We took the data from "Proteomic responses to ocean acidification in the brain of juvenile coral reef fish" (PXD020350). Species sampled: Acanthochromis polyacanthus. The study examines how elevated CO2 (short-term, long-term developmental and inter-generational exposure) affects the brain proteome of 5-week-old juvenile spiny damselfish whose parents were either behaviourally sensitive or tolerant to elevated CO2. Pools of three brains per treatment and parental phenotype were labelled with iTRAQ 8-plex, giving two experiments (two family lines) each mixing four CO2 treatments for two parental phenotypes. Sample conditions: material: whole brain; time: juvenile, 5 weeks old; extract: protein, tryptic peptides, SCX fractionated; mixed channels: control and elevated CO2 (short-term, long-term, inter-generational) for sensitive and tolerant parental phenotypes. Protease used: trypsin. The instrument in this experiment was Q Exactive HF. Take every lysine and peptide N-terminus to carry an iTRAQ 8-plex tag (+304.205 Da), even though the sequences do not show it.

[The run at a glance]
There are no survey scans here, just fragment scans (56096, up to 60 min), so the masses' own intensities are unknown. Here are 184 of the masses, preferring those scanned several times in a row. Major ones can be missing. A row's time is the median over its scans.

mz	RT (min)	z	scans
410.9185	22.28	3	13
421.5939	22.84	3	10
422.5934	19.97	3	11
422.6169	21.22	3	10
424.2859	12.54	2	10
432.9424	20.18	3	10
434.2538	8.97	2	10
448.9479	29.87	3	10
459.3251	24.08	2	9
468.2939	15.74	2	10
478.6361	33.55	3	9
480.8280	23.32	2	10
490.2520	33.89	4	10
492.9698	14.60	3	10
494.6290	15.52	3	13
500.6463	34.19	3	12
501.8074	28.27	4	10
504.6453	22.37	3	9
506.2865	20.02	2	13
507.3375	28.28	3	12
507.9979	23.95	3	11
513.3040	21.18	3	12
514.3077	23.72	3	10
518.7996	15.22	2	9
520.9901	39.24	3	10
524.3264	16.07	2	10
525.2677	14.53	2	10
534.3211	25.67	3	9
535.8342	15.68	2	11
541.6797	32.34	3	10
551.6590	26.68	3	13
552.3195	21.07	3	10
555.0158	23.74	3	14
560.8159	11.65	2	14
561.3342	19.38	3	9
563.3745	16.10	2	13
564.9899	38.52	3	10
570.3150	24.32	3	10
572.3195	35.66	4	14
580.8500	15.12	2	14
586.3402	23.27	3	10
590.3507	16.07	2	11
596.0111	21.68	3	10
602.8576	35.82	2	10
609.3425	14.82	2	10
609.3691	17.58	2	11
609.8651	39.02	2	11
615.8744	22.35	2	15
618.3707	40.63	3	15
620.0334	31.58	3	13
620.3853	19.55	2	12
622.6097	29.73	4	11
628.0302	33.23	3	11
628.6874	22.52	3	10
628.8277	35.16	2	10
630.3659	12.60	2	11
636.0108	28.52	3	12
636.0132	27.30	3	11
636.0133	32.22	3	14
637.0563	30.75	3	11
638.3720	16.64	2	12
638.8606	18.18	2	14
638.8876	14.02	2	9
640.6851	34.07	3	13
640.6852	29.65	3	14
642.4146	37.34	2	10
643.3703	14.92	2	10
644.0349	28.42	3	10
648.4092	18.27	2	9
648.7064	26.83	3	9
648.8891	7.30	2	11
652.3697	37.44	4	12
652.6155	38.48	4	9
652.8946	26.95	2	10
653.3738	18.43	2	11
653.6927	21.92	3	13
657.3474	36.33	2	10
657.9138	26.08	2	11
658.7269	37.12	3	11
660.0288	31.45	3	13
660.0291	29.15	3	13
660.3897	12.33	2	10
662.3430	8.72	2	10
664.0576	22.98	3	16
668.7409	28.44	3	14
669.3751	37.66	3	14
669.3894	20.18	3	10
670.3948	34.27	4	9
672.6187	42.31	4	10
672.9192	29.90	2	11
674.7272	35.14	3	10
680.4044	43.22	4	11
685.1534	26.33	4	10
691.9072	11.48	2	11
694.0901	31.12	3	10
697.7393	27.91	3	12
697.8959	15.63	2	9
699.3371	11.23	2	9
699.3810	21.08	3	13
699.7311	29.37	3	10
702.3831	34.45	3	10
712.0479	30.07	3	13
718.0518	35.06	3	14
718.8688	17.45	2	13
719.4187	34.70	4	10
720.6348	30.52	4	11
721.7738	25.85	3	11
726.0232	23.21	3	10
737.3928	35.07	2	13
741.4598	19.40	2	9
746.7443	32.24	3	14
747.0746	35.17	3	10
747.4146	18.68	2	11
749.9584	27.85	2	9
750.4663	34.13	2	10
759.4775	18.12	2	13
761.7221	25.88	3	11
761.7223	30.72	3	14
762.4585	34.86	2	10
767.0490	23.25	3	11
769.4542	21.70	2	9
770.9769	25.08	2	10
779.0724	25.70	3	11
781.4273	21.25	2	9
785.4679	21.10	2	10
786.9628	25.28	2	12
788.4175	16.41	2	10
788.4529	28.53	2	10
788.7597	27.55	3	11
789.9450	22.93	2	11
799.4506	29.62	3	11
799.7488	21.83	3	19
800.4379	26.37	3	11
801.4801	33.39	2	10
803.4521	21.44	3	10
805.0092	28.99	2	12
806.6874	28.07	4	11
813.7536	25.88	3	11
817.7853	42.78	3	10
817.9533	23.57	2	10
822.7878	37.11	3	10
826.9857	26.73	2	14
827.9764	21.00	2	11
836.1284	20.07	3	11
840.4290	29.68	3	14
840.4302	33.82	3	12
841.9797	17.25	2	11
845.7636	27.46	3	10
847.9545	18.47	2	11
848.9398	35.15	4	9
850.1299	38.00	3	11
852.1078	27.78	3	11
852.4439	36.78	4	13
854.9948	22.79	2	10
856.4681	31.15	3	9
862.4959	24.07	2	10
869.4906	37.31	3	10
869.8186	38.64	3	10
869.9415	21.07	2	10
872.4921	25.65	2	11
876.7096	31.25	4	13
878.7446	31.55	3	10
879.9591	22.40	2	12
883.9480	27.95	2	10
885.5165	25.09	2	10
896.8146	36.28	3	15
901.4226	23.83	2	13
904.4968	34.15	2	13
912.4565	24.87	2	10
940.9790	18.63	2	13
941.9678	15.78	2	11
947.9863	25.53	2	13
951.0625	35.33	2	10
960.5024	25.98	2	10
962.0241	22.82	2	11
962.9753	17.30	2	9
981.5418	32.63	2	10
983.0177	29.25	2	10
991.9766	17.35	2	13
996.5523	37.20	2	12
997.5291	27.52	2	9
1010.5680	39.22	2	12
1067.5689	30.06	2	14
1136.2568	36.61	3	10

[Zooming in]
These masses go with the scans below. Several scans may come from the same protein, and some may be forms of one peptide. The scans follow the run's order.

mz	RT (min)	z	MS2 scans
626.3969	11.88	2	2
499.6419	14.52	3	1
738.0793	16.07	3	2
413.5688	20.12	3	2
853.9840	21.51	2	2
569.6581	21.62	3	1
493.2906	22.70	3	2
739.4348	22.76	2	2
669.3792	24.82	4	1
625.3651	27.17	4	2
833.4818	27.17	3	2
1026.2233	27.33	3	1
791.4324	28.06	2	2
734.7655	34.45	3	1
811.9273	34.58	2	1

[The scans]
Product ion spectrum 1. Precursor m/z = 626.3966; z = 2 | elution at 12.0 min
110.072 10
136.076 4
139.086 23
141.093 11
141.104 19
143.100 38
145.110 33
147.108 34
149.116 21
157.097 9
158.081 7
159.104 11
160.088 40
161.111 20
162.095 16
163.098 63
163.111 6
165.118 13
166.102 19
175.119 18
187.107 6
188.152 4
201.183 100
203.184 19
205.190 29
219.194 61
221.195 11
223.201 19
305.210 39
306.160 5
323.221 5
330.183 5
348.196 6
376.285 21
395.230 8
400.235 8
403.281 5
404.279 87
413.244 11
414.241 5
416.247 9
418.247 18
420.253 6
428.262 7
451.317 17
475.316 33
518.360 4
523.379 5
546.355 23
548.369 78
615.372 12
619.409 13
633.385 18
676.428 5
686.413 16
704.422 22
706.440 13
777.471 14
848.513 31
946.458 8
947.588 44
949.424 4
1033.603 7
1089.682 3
Candidates: {"VAASAPK": "99%"}
Source protein: Clathrin heavy chain (A0A3Q1EIR1)
Peak identities: 305.210 [tag ion] | 376.285 [a1] | 404.279 [b1] | 416.247 [y6-NH3(2+)] | 451.317 [y1] | 475.316 [b2] | 518.360 [a3] | 546.355 [b3] | 548.369 [y2] | 615.372 [b4-H2O] | 619.409 [y3] | 633.385 [b4] | 676.428 [a5] | 686.413 [b5-H2O] | 704.422 [b5] | 706.440 [y4] | 777.471 [y5] | 848.513 [y6]

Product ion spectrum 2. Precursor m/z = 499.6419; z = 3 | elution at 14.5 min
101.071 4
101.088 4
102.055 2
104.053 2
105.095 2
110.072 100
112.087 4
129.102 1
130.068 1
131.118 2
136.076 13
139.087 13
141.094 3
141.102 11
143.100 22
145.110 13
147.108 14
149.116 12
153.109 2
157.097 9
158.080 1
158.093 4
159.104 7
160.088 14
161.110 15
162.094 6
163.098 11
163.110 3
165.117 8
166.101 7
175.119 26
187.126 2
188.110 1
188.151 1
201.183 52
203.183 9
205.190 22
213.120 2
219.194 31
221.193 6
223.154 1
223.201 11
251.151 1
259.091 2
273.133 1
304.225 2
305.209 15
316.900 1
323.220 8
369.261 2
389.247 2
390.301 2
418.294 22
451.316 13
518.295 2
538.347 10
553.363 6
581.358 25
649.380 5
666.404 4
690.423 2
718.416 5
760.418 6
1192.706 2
Candidates: {"IYHLQSK": "90%"}
Source protein: Phosphatidylinositol transfer protein alpha isoform (A0A3Q1G9M3)
Peak identities: 101.071 [Imm-Q] | 110.072 [Imm-H] | 136.076 [Imm-Y] | 305.209 [tag ion] | 390.301 [a1] | 418.294 [b1] | 451.316 [y1] | 538.347 [y2] | 553.363 [a2] | 581.358 [b2] | 649.380 [y3-NH3] | 666.404 [y3] | 690.423 [a3] | 718.416 [b3]

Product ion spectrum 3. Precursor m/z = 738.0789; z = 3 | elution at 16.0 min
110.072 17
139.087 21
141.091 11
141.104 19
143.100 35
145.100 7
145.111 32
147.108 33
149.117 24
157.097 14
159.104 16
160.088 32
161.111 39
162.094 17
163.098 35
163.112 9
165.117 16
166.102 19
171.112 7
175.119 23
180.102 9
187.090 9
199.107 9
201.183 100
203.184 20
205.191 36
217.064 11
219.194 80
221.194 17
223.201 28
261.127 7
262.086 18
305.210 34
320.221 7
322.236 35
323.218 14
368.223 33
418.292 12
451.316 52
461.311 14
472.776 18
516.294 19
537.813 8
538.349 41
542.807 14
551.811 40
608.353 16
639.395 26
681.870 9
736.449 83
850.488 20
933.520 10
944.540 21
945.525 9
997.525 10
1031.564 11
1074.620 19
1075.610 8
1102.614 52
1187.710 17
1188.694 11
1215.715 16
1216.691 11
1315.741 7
Candidates: {"RPISADSAIM(+15.99)NPTSK": "99%"}
Source protein: Clathrin heavy chain (A0A3Q1EIR1)
Peak identities: 305.210 [tag ion] | 451.316 [y1] | 461.311 [b1] | 472.776 [b6(2+)] | 516.294 [b7(2+)] | 538.349 [y2] | 542.807 [b8-H2O(2+)] | 551.811 [b8(2+)] | 608.353 [b9(2+)] | 639.395 [y3] | 681.870 [b10(2+)] | 736.449 [y4] | 850.488 [y5] | 944.540 [b6] | 997.525 [y6] | 1031.564 [b7] | 1074.620 [a8] | 1102.614 [b8]

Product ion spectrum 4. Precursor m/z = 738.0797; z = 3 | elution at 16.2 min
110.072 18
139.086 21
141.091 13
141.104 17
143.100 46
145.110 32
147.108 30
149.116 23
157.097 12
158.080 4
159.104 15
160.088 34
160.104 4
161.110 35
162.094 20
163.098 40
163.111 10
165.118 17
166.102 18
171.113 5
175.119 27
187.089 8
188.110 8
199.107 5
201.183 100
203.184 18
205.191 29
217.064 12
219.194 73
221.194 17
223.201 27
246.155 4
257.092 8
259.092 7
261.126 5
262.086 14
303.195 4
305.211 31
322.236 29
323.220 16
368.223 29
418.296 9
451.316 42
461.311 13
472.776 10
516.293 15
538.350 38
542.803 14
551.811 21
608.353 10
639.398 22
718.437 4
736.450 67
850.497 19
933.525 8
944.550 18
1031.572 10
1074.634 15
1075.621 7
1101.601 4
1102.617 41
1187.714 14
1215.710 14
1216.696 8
The same precursor as scan 3 and at about the same time. The peaks in common include that scan's b8, b8(2+), b9(2+), y1, y2, y3, y4 and y5.
Candidates: {"RPISADSAIM(+15.99)NPTSK": "99%"}
Source protein: Clathrin heavy chain (A0A3Q1EIR1)
Peak identities: 305.211 [tag ion] | 451.316 [y1] | 461.311 [b1] | 472.776 [b6(2+)] | 516.293 [b7(2+)] | 538.350 [y2] | 542.803 [b8-H2O(2+)] | 551.811 [b8(2+)] | 608.353 [b9(2+)] | 639.398 [y3] | 718.437 [y4-H2O] | 736.450 [y4] | 850.497 [y5] | 933.525 [y6-CH4SO] | 944.550 [b6] | 1031.572 [b7] | 1102.617 [b8] | 1215.710 [b9]

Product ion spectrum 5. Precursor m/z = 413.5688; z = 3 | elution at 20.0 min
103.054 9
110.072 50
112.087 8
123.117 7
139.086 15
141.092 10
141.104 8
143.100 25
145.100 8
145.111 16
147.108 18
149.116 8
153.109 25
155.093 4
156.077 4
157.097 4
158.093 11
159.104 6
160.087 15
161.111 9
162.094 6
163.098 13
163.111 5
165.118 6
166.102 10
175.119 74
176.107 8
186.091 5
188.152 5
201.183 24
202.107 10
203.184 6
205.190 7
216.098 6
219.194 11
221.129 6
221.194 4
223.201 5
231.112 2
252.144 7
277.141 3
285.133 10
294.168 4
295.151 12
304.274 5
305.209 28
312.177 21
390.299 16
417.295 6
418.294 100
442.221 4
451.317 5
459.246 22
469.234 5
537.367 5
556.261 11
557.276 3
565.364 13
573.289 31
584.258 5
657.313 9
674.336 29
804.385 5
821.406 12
Candidates: {"LFTNFHR": "85%", "IFTNFHR": "15%"}
Source protein: Phosphatidylinositol transfer protein alpha isoform (A0A3Q1G9M3)
Peak identities for the leading candidate: 110.072 [Imm-H] | 112.087 [Imm-R-NH3] | 158.093 [y1-NH3] | 175.119 [y1] | 216.098 [internal TN] | 285.133 [internal FH] | 294.168 [y2-H2O] | 295.151 [y2-NH3] | 312.177 [y2] | 390.299 [a1] | 418.294 [b1] | 442.221 [y3-NH3] | 459.246 [y3] | 537.367 [a2] | 556.261 [y4-NH3] | 565.364 [b2] | 573.289 [y4] | 657.313 [y5-NH3] | 674.336 [y5] | 804.385 [y6-NH3] | 821.406 [y6]

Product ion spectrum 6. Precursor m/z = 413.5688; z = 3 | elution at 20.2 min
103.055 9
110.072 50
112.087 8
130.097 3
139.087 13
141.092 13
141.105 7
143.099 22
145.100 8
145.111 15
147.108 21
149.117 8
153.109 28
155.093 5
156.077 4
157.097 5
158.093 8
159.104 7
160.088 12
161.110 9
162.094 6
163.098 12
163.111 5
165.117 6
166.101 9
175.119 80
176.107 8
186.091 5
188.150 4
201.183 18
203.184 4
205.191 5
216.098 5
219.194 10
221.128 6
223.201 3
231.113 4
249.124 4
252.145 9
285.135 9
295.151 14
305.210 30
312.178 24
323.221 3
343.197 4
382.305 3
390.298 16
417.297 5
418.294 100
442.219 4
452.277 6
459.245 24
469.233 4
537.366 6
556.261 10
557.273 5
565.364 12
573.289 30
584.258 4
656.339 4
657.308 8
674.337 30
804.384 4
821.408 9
The same precursor as scan 5 and at about the same time. Shared peaks include that scan's b1, b2, y1, y2, y3, y4, y5 and y6.
Candidates: {"LFTNFHR": "85%", "IFTNFHR": "15%"}
Source protein: Phosphatidylinositol transfer protein alpha isoform (A0A3Q1G9M3)
Peak identities for the leading candidate: 110.072 [Imm-H] | 112.087 [Imm-R-NH3] | 158.093 [y1-NH3] | 175.119 [y1] | 216.098 [internal TN] | 221.128 [internal FT-CO] | 231.113 [internal FT-H2O] | 249.124 [internal FT] | 285.135 [internal FH] | 295.151 [y2-NH3] | 305.210 [tag ion] | 312.178 [y2] | 390.298 [a1] | 418.294 [b1] | 442.219 [y3-NH3] | 459.245 [y3] | 537.366 [a2] | 556.261 [y4-NH3] | 565.364 [b2] | 573.289 [y4] | 657.308 [y5-NH3] | 674.337 [y5] | 804.384 [y6-NH3] | 821.408 [y6]

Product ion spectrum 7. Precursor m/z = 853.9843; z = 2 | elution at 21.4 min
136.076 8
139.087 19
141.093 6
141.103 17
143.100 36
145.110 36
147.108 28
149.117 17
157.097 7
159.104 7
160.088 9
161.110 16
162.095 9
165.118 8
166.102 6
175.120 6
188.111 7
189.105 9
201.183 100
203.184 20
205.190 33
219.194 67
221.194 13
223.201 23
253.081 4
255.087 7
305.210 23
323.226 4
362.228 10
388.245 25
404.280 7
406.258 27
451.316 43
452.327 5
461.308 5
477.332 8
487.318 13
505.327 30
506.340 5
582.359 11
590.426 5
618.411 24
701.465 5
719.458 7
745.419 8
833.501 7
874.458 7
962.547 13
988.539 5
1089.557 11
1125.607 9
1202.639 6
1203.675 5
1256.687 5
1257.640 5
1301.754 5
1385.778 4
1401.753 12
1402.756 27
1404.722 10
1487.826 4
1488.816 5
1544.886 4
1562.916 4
Candidates: {"TVITNEYMK": "99%"}
Source protein: Phosphatidylinositol transfer protein alpha isoform (A0A3Q1G9M3)
Peak identities: 136.076 [Imm-Y] | 305.210 [tag ion] | 406.258 [b1] | 451.316 [y1] | 477.332 [a2] | 487.318 [b2-H2O] | 505.327 [b2] | 582.359 [y2] | 590.426 [a3] | 618.411 [b3] | 719.458 [b4] | 745.419 [y3] | 833.501 [b5] | 874.458 [y4] | 962.547 [b6] | 1089.557 [y6] | 1125.607 [b7] | 1202.639 [y7]

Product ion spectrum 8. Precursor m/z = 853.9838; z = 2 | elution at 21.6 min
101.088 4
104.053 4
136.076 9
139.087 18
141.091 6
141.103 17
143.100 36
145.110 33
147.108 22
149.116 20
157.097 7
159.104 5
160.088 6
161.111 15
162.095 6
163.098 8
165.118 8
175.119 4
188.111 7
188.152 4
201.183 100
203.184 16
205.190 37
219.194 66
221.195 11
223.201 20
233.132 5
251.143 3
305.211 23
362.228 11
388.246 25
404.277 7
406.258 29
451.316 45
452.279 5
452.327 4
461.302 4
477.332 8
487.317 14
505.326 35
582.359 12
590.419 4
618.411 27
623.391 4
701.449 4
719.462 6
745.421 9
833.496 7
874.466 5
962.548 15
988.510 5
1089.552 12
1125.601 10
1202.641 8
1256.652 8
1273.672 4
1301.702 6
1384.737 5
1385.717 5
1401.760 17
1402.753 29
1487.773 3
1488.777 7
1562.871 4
Same precursor as scan 7 and at about the same time. Shared peaks include scan 7's b6, b7, y1, y2, y3, y4, y6 and y7.
Candidates: {"TVITNEYMK": "99%"}
Source protein: Phosphatidylinositol transfer protein alpha isoform (A0A3Q1G9M3)
Peak identities: 104.053 [Imm-M] | 136.076 [Imm-Y] | 305.211 [tag ion] | 406.258 [b1] | 451.316 [y1] | 477.332 [a2] | 487.317 [b2-H2O] | 505.326 [b2] | 582.359 [y2] | 590.419 [a3] | 618.411 [b3] | 701.449 [b4-H2O] | 719.462 [b4] | 745.421 [y3] | 833.496 [b5] | 874.466 [y4] | 962.548 [b6] | 988.510 [y5] | 1089.552 [y6] | 1125.601 [b7] | 1202.641 [y7] | 1256.652 [b8] | 1301.702 [y8]

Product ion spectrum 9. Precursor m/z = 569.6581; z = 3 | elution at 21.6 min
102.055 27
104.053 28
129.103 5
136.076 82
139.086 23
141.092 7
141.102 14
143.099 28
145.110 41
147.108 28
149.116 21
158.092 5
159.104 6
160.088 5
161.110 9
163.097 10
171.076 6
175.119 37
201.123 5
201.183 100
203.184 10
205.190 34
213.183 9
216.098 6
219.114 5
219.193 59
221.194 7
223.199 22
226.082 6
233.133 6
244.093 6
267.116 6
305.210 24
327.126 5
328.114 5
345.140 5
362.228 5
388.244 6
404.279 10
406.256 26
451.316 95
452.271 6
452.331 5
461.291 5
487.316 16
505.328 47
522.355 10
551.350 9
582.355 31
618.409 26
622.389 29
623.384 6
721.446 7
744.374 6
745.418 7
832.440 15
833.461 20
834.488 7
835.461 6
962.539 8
The same neutral mass as scan 8, in a different charge state and at about the same time. Shared peaks include that scan's b1, b2, b3, b6, y1, y2 and y3.
Candidates: {"TVITNEYMK": "99%"}
Source protein: Phosphatidylinositol transfer protein alpha isoform (A0A3Q1G9M3)
Peak identities: 102.055 [Imm-E] | 104.053 [Imm-M] | 136.076 [Imm-Y] | 305.210 [tag ion] | 327.126 [internal TNE-H2O] | 345.140 [internal TNE] | 406.256 [b1] | 451.316 [y1] | 487.316 [b2-H2O] | 505.328 [b2] | 582.355 [y2] | 618.409 [b3] | 745.418 [y3] | 962.539 [b6]

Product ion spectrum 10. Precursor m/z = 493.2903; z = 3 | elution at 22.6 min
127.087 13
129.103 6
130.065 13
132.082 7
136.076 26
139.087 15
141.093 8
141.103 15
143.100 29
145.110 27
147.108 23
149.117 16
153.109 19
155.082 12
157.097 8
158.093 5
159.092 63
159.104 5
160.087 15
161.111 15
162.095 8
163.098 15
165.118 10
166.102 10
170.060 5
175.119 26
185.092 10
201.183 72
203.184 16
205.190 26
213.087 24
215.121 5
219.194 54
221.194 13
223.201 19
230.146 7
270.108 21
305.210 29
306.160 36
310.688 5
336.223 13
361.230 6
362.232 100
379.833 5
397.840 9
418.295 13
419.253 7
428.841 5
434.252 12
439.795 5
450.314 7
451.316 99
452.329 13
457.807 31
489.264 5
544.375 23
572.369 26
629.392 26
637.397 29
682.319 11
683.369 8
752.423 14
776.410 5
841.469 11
Candidates: {"GPLGPDWK": "99%"}
Source protein: Phosphatidylinositol transfer protein alpha isoform (A0A3Q1G9M3)
Peak identities: 159.092 [Imm-W] | 270.108 [internal GPD] | 305.210 [tag ion] | 310.688 [y2-NH3(2+)] | 362.232 [b1] | 451.316 [y1] | 544.375 [a3] | 572.369 [b3] | 629.392 [b4] | 637.397 [y2] | 752.423 [y3] | 841.469 [b6]

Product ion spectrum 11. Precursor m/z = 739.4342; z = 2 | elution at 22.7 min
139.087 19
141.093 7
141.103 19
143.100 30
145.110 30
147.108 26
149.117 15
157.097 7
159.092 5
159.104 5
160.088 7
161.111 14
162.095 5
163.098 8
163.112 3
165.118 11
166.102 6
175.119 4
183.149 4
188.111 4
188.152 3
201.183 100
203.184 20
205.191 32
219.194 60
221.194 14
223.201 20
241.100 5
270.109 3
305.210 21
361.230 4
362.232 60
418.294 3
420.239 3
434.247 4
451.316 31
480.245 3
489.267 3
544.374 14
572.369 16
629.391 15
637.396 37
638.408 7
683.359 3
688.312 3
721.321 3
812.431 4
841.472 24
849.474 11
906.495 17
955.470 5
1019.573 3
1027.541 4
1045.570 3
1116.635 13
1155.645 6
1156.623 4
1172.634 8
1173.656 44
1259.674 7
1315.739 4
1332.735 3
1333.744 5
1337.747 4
Same neutral mass as scan 10, at another charge and at about the same time. The peaks in common include that scan's b1, b3, b4, b6, y1 and y2.
Candidates: {"GPLGPDWK": "99%"}
Source protein: Phosphatidylinositol transfer protein alpha isoform (A0A3Q1G9M3)
Peak identities: 159.092 [Imm-W] | 270.109 [internal GPD] | 305.210 [tag ion] | 362.232 [b1] | 451.316 [y1] | 480.245 [internal PLGPD] | 544.374 [a3] | 572.369 [b3] | 629.391 [b4] | 637.396 [y2] | 841.472 [b6] | 849.474 [y4] | 906.495 [y5] | 1019.573 [y6] | 1027.541 [b7] | 1116.635 [y7]

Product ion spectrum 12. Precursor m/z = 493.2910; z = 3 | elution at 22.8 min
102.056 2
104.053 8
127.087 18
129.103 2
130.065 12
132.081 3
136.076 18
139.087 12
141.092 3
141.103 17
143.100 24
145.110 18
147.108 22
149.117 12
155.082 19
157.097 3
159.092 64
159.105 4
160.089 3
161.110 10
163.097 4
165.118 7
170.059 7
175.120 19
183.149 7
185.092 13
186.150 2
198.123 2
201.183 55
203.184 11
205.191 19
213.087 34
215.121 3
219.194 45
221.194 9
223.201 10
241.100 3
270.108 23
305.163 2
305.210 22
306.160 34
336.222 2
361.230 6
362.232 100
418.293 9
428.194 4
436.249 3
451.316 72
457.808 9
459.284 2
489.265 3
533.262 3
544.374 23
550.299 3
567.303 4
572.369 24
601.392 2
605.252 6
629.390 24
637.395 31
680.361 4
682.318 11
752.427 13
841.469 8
Same precursor as scan 10 and at about the same time. Recurring here: scan 10's b1, b3, b4, b6, y1, y2 and y3.
Candidates: {"GPLGPDWK": "99%"}
Source protein: Phosphatidylinositol transfer protein alpha isoform (A0A3Q1G9M3)
Peak identities: 159.092 [Imm-W] | 270.108 [internal GPD] | 305.210 [tag ion] | 362.232 [b1] | 451.316 [y1] | 459.284 [b2] | 544.374 [a3] | 572.369 [b3] | 601.392 [a4] | 629.390 [b4] | 637.395 [y2] | 752.427 [y3] | 841.469 [b6]

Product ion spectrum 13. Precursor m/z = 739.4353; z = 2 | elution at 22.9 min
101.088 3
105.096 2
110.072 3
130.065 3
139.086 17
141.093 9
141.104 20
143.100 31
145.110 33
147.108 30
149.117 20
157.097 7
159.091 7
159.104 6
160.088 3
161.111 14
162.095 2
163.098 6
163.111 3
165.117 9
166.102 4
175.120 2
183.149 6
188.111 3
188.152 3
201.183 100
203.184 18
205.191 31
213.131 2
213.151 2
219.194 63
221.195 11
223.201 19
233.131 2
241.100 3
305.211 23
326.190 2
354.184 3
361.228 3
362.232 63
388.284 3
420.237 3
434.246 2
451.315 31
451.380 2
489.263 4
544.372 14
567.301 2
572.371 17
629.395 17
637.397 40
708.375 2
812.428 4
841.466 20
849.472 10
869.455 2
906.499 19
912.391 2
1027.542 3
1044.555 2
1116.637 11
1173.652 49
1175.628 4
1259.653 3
Same precursor as scan 11 and at about the same time. The peaks in common include scan 11's b4, b6, b7, y1, y2, y4, y5 and y7.
Candidates: {"GPLGPDWK": "99%"}
Source protein: Phosphatidylinositol transfer protein alpha isoform (A0A3Q1G9M3)
Peak identities: 159.091 [Imm-W] | 305.211 [tag ion] | 362.232 [b1] | 451.315 [y1] | 544.372 [a3] | 572.371 [b3] | 629.395 [b4] | 637.397 [y2] | 841.466 [b6] | 849.472 [y4] | 906.499 [y5] | 1027.542 [b7] | 1116.637 [y7]

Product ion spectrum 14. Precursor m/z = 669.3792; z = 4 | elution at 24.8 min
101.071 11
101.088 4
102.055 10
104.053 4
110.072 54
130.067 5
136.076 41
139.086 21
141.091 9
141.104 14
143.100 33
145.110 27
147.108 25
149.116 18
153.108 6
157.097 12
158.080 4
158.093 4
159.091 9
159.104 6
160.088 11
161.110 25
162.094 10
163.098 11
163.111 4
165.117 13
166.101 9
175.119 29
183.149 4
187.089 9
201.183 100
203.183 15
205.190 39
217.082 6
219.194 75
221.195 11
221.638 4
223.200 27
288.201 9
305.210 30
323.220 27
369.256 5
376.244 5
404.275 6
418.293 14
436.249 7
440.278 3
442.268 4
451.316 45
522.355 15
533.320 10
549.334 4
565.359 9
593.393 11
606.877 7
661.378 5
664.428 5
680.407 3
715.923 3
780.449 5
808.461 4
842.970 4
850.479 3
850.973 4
Candidates: {"KFNTLFAQGSYSEAAK": "90%"}
Source protein: Clathrin heavy chain (A0A3Q1EIR1)
Peak identities: 101.071 [Imm-Q] | 102.055 [Imm-E] | 136.076 [Imm-Y] | 305.210 [tag ion] | 369.256 [b1(2+)] | 451.316 [y1] | 522.355 [y2] | 593.393 [y3] | 606.877 [b5(2+)] | 680.407 [b6(2+)] | 715.923 [b7(2+)] | 808.461 [b9(2+)] | 842.970 [b10-H2O(2+)]

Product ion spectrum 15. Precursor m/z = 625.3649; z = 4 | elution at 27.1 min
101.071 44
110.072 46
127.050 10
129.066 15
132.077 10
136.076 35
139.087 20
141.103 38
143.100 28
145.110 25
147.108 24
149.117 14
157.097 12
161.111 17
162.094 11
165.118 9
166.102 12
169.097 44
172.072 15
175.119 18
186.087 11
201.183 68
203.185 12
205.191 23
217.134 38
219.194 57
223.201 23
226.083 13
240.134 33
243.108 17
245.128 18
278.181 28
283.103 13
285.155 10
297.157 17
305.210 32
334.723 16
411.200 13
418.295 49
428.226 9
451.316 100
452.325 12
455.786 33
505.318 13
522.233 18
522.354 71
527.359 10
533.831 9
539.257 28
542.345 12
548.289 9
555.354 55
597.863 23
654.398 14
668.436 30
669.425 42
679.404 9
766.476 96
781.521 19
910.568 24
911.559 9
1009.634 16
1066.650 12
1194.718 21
Candidates: {"LHIIEVGQPAAGNQPFAK": "99%"}
Source protein: Clathrin heavy chain (A0A3Q1EIR1)
Peak identities: 101.071 [Imm-Q] | 110.072 [Imm-H] | 129.066 [internal AG] | 141.103 [internal PA-CO] | 157.097 [internal VG] | 169.097 [internal PA] | 172.072 [internal GN] | 186.087 [internal GQ] | 217.134 [internal PF-CO] | 240.134 [internal PAA] | 243.108 [internal NQ] | 245.128 [internal PF] | 278.181 [b2(2+)] | 285.155 [internal VGQ] | 297.157 [internal QPA] | 305.210 [tag ion] | 334.723 [b3(2+)] | 411.200 [internal PAAGN] | 418.295 [b1] | 451.316 [y1] | 455.786 [b5(2+)] | 505.318 [b6(2+)] | 522.354 [y2] | 527.359 [a2] | 533.831 [b7(2+)] | 539.257 [internal PAAGNQ] | 555.354 [b2] | 597.863 [b8(2+)] | 668.436 [b3] | 669.425 [y3] | 766.476 [y4] | 781.521 [b4] | 910.568 [b5] | 1009.634 [b6] | 1066.650 [b7] | 1194.718 [b8]

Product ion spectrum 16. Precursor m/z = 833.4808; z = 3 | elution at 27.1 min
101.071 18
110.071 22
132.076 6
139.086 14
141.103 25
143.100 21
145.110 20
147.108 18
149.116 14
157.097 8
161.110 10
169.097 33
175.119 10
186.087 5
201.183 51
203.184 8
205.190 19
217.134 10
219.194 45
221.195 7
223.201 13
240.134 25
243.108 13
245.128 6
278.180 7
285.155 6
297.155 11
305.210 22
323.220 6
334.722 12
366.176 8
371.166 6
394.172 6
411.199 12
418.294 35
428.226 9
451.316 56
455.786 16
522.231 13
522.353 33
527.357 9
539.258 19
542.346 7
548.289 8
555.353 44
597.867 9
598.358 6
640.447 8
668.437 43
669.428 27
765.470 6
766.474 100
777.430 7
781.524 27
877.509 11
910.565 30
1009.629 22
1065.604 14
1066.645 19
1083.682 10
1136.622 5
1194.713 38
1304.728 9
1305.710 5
The same neutral mass as scan 15, in a different charge state and at about the same time. Recurring here: that scan's b6, b7, b8, b8(2+), y1, y2, y3 and y4.
Candidates: {"LHIIEVGQPAAGNQPFAK": "99%"}
Source protein: Clathrin heavy chain (A0A3Q1EIR1)
Peak identities: 101.071 [Imm-Q] | 110.071 [Imm-H] | 141.103 [internal PA-CO] | 157.097 [internal VG] | 169.097 [internal PA] | 186.087 [internal GQ] | 217.134 [internal PF-CO] | 240.134 [internal PAA] | 243.108 [internal NQ] | 245.128 [internal PF] | 278.180 [b2(2+)] | 285.155 [internal VGQ] | 297.155 [internal QPA] | 305.210 [tag ion] | 334.722 [b3(2+)] | 371.166 [internal AGNQ] | 411.199 [internal PAAGN] | 418.294 [b1] | 451.316 [y1] | 455.786 [b5(2+)] | 522.353 [y2] | 527.357 [a2] | 539.258 [internal PAAGNQ] | 555.353 [b2] | 597.867 [b8(2+)] | 640.447 [a3] | 668.437 [b3] | 669.428 [y3] | 766.474 [y4] | 781.524 [b4] | 877.509 [y5-NH3] | 910.565 [b5] | 1009.629 [b6] | 1065.604 [y7] | 1066.645 [b7] | 1136.622 [y8] | 1194.713 [b8] | 1304.728 [y10]

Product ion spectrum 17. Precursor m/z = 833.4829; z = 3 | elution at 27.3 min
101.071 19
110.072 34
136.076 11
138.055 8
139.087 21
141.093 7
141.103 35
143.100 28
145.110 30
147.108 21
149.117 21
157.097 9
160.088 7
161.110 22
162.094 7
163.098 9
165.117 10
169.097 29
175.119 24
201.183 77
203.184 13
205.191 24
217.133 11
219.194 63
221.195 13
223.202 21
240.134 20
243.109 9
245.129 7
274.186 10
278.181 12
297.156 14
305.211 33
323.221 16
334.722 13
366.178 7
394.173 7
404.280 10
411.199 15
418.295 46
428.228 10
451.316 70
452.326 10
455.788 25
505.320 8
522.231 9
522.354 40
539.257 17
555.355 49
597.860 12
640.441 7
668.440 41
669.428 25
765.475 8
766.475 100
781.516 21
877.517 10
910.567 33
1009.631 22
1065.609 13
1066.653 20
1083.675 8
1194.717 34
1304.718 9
The same neutral mass as scan 15, in a different charge state and at about the same time. Recurring here: that scan's b6(2+), b7, b8, b8(2+), y1, y2, y3 and y4.
Candidates: {"LHIIEVGQPAAGNQPFAK": "99%"}
Source protein: Clathrin heavy chain (A0A3Q1EIR1)
Peak identities: 101.071 [Imm-Q] | 110.072 [Imm-H] | 141.103 [internal PA-CO] | 157.097 [internal VG] | 169.097 [internal PA] | 217.133 [internal PF-CO] | 240.134 [internal PAA] | 243.109 [internal NQ] | 245.129 [internal PF] | 278.181 [b2(2+)] | 297.156 [internal QPA] | 305.211 [tag ion] | 334.722 [b3(2+)] | 411.199 [internal PAAGN] | 418.295 [b1] | 451.316 [y1] | 455.788 [b5(2+)] | 505.320 [b6(2+)] | 522.354 [y2] | 539.257 [internal PAAGNQ] | 555.355 [b2] | 597.860 [b8(2+)] | 640.441 [a3] | 668.440 [b3] | 669.428 [y3] | 766.475 [y4] | 781.516 [b4] | 877.517 [y5-NH3] | 910.567 [b5] | 1009.631 [b6] | 1065.609 [y7] | 1066.653 [b7] | 1194.717 [b8] | 1304.718 [y10]

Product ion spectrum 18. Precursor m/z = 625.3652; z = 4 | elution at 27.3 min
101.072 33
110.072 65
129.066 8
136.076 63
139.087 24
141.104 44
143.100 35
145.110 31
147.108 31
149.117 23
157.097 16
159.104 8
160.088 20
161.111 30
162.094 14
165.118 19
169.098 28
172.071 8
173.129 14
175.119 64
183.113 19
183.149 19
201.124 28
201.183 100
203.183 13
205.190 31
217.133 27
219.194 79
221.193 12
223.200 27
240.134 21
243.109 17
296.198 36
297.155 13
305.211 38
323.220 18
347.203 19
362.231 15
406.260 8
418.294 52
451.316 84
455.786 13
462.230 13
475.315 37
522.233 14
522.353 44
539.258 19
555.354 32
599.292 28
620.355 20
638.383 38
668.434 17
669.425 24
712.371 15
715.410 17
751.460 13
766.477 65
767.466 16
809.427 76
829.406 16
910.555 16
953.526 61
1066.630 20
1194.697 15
The same precursor as scan 15 and at about the same time. The peaks in common include scan 15's b3, b5, b5(2+), b8, y1, y2, y3 and y4.
Candidates: {"LHIIEVGQPAAGNQPFAK": "99%"}
Source protein: Clathrin heavy chain (A0A3Q1EIR1)
Peak identities: 101.072 [Imm-Q] | 110.072 [Imm-H] | 240.134 [internal PAA] | 243.109 [internal AGN] | 297.155 [internal QPA] | 305.211 [tag ion] | 418.294 [b1] | 451.316 [y1] | 455.786 [b5(2+)] | 522.353 [y2] | 539.258 [internal PAAGNQ] | 555.354 [b2] | 668.434 [b3] | 669.425 [y3] | 766.477 [y4] | 910.555 [b5] | 1194.697 [b8]

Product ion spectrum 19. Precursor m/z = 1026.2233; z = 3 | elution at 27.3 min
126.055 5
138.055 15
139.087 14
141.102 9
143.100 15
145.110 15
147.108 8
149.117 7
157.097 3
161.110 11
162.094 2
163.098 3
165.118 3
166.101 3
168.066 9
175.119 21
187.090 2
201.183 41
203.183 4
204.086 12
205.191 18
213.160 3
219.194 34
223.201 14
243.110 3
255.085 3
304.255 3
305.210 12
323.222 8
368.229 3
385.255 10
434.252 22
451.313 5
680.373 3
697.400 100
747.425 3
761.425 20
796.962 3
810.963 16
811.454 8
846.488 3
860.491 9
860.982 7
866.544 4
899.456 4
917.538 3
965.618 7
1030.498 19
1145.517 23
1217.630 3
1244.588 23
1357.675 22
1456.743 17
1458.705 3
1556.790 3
Candidates: {"EKVGEQNQVVIVDMSDPTNPIR": "99%"}
Source protein: Clathrin heavy chain (A0A3Q1EIR1)
Peak identities: 157.097 [internal VG] | 175.119 [y1] | 213.160 [internal VI] | 243.110 [internal QN] | 305.210 [tag ion] | 368.229 [y3-NH3] | 385.255 [y3] | 434.252 [b1] | 680.373 [y6-NH3] | 697.400 [y6] | 761.425 [b8(2+)] | 810.963 [b9(2+)] | 860.491 [b10(2+)] | 866.544 [b2] | 899.456 [y8] | 965.618 [b3] | 1030.498 [y9] | 1145.517 [y10] | 1244.588 [y11] | 1357.675 [y12] | 1456.743 [y13]

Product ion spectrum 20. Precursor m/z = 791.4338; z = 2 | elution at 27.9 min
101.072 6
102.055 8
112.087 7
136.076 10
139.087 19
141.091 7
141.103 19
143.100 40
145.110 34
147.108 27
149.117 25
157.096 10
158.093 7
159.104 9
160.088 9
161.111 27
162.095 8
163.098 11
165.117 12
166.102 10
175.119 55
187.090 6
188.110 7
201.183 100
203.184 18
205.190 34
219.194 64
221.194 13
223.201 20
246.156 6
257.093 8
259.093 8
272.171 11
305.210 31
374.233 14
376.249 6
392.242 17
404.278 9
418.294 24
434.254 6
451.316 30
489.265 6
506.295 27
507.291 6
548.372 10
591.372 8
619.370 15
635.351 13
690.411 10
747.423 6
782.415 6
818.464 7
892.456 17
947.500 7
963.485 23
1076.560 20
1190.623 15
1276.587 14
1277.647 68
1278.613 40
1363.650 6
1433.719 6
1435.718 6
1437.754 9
Candidates: {"SNLAGAEELFAR": "90%"}
Source protein: Clathrin heavy chain (A0A3Q1EIR1)
Peak identities: 102.055 [Imm-E] | 112.087 [Imm-R-NH3] | 158.093 [y1-NH3] | 175.119 [y1] | 246.156 [y2] | 305.210 [tag ion] | 392.242 [b1] | 489.265 [b2-NH3] | 506.295 [b2] | 591.372 [a3] | 619.370 [b3] | 635.351 [y5] | 690.411 [b4] | 747.423 [b5] | 782.415 [prec-H2O(2+)] | 818.464 [b6] | 892.456 [y8] | 947.500 [b7] | 963.485 [y9] | 1076.560 [b8] | 1190.623 [y11]

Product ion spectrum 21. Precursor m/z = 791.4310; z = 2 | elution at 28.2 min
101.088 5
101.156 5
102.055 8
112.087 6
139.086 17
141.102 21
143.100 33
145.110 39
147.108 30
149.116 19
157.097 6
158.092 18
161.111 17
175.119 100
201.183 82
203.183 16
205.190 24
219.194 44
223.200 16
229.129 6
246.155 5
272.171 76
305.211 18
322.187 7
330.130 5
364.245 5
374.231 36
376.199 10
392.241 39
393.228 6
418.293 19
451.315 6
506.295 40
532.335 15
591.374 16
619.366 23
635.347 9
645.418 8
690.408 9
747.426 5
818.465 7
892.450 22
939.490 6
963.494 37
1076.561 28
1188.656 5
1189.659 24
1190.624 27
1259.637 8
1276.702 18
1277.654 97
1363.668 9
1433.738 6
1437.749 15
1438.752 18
The same precursor as scan 20 and at about the same time. Recurring here: that scan's b6, b8, y1, y2, y5, y8, y9 and y11.
Candidates: {"SNLAGAEELFAR": "99%"}
Source protein: Clathrin heavy chain (A0A3Q1EIR1)
Peak identities: 102.055 [Imm-E] | 112.087 [Imm-R-NH3] | 158.092 [y1-NH3] | 175.119 [y1] | 229.129 [y2-NH3] | 246.155 [y2] | 305.211 [tag ion] | 330.130 [internal AEE] | 364.245 [a1] | 376.199 [y3-NH3] | 392.241 [b1] | 393.228 [y3] | 506.295 [b2] | 591.374 [a3] | 619.366 [b3] | 635.347 [y5] | 690.408 [b4] | 747.426 [b5] | 818.465 [b6] | 892.450 [y8] | 963.494 [y9] | 1076.561 [b8] | 1189.659 [b9] | 1190.624 [y11]

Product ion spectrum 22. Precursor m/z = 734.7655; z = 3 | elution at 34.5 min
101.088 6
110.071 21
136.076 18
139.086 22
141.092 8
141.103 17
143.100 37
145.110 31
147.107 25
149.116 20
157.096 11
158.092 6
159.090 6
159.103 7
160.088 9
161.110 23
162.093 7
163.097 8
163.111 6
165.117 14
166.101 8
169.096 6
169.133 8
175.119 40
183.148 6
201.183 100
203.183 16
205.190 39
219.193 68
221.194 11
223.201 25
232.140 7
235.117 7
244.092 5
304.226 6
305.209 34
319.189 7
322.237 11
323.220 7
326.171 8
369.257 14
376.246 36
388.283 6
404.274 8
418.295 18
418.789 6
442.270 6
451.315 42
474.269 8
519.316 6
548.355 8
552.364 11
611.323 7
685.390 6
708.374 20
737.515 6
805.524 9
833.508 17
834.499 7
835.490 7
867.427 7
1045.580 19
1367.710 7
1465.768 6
Candidates: {"KVGYTPDWVFLLR": "99%"}
Source protein: Clathrin heavy chain (A0A3Q1EIR1)
Peak identities: 136.076 [Imm-Y] | 158.092 [y1-NH3] | 159.090 [Imm-W] | 175.119 [y1] | 305.209 [tag ion] | 369.257 [b1(2+)] | 418.789 [b2(2+)] | 548.355 [y4] | 685.390 [b7(2+)] | 737.515 [b1] | 833.508 [y6] | 1045.580 [y8] | 1465.768 [y12]

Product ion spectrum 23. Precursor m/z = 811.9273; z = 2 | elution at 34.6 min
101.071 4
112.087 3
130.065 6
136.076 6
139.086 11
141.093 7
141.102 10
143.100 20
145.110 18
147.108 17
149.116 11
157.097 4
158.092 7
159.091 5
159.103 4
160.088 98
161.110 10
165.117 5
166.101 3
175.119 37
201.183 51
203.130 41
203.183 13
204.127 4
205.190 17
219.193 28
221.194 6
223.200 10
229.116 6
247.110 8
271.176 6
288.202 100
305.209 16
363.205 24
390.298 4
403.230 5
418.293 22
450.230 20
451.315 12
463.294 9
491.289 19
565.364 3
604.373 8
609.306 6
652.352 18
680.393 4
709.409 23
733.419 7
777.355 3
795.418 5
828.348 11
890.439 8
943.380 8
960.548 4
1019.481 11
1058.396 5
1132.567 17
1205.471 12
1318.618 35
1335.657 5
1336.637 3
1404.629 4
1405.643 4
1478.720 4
Candidates: {"WIELNMEDIR": "99%"}
Source protein: Phosphatidylinositol transfer protein alpha isoform (A0A3Q1G9M3)
Peak identities: 112.087 [Imm-R-NH3] | 158.092 [y1-NH3] | 159.091 [Imm-W] | 175.119 [y1] | 271.176 [y2-NH3] | 288.202 [y2] | 403.230 [y3] | 463.294 [a1] | 491.289 [b1] | 604.373 [b2] | 733.419 [b3] | 777.355 [y6] | 890.439 [y7] | 960.548 [b5] | 1019.481 [y8] | 1132.567 [y9] | 1318.618 [b8-NH3] | 1335.657 [b8]

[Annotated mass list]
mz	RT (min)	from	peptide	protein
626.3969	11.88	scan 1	VAASAPK	Clathrin heavy chain (A0A3Q1EIR1)
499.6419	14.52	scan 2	IYHLQSK	Phosphatidylinositol transfer protein alpha isoform (A0A3Q1G9M3)
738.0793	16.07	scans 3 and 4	RPISADSAIM(+15.99)NPTSK	Clathrin heavy chain (A0A3Q1EIR1)
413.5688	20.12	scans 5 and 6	LFTNFHR	Phosphatidylinositol transfer protein alpha isoform (A0A3Q1G9M3)
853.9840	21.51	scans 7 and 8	TVITNEYMK	Phosphatidylinositol transfer protein alpha isoform (A0A3Q1G9M3)
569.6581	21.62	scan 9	TVITNEYMK	Phosphatidylinositol transfer protein alpha isoform (A0A3Q1G9M3)
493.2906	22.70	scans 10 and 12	GPLGPDWK	Phosphatidylinositol transfer protein alpha isoform (A0A3Q1G9M3)
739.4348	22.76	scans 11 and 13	GPLGPDWK	Phosphatidylinositol transfer protein alpha isoform (A0A3Q1G9M3)
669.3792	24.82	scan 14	KFNTLFAQGSYSEAAK	Clathrin heavy chain (A0A3Q1EIR1)
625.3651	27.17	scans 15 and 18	LHIIEVGQPAAGNQPFAK	Clathrin heavy chain (A0A3Q1EIR1)
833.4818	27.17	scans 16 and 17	LHIIEVGQPAAGNQPFAK	Clathrin heavy chain (A0A3Q1EIR1)
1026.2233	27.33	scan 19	EKVGEQNQVVIVDMSDPTNPIR	Clathrin heavy chain (A0A3Q1EIR1)
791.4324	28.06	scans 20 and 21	SNLAGAEELFAR	Clathrin heavy chain (A0A3Q1EIR1)
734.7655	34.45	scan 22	KVGYTPDWVFLLR	Clathrin heavy chain (A0A3Q1EIR1)
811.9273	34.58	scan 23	WIELNMEDIR	Phosphatidylinositol transfer protein alpha isoform (A0A3Q1G9M3)

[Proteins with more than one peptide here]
- Scans 1, 3, 4, 14, 15, 16, 17, 18, 19, 20, 21 and 22: 7 peptides of Clathrin heavy chain (A0A3Q1EIR1). These scans cover residues 42-78, 228-245, 355-389 and 507-519 of its 1684 residues.
- Scans 2, 5, 6, 7, 8, 9, 10, 11, 12, 13 and 23: 5 peptides of Phosphatidylinositol transfer protein alpha isoform (A0A3Q1G9M3). These scans cover residues 60-66, 95-103, 170-177, 219-225 and 234-243 of its 270 residues.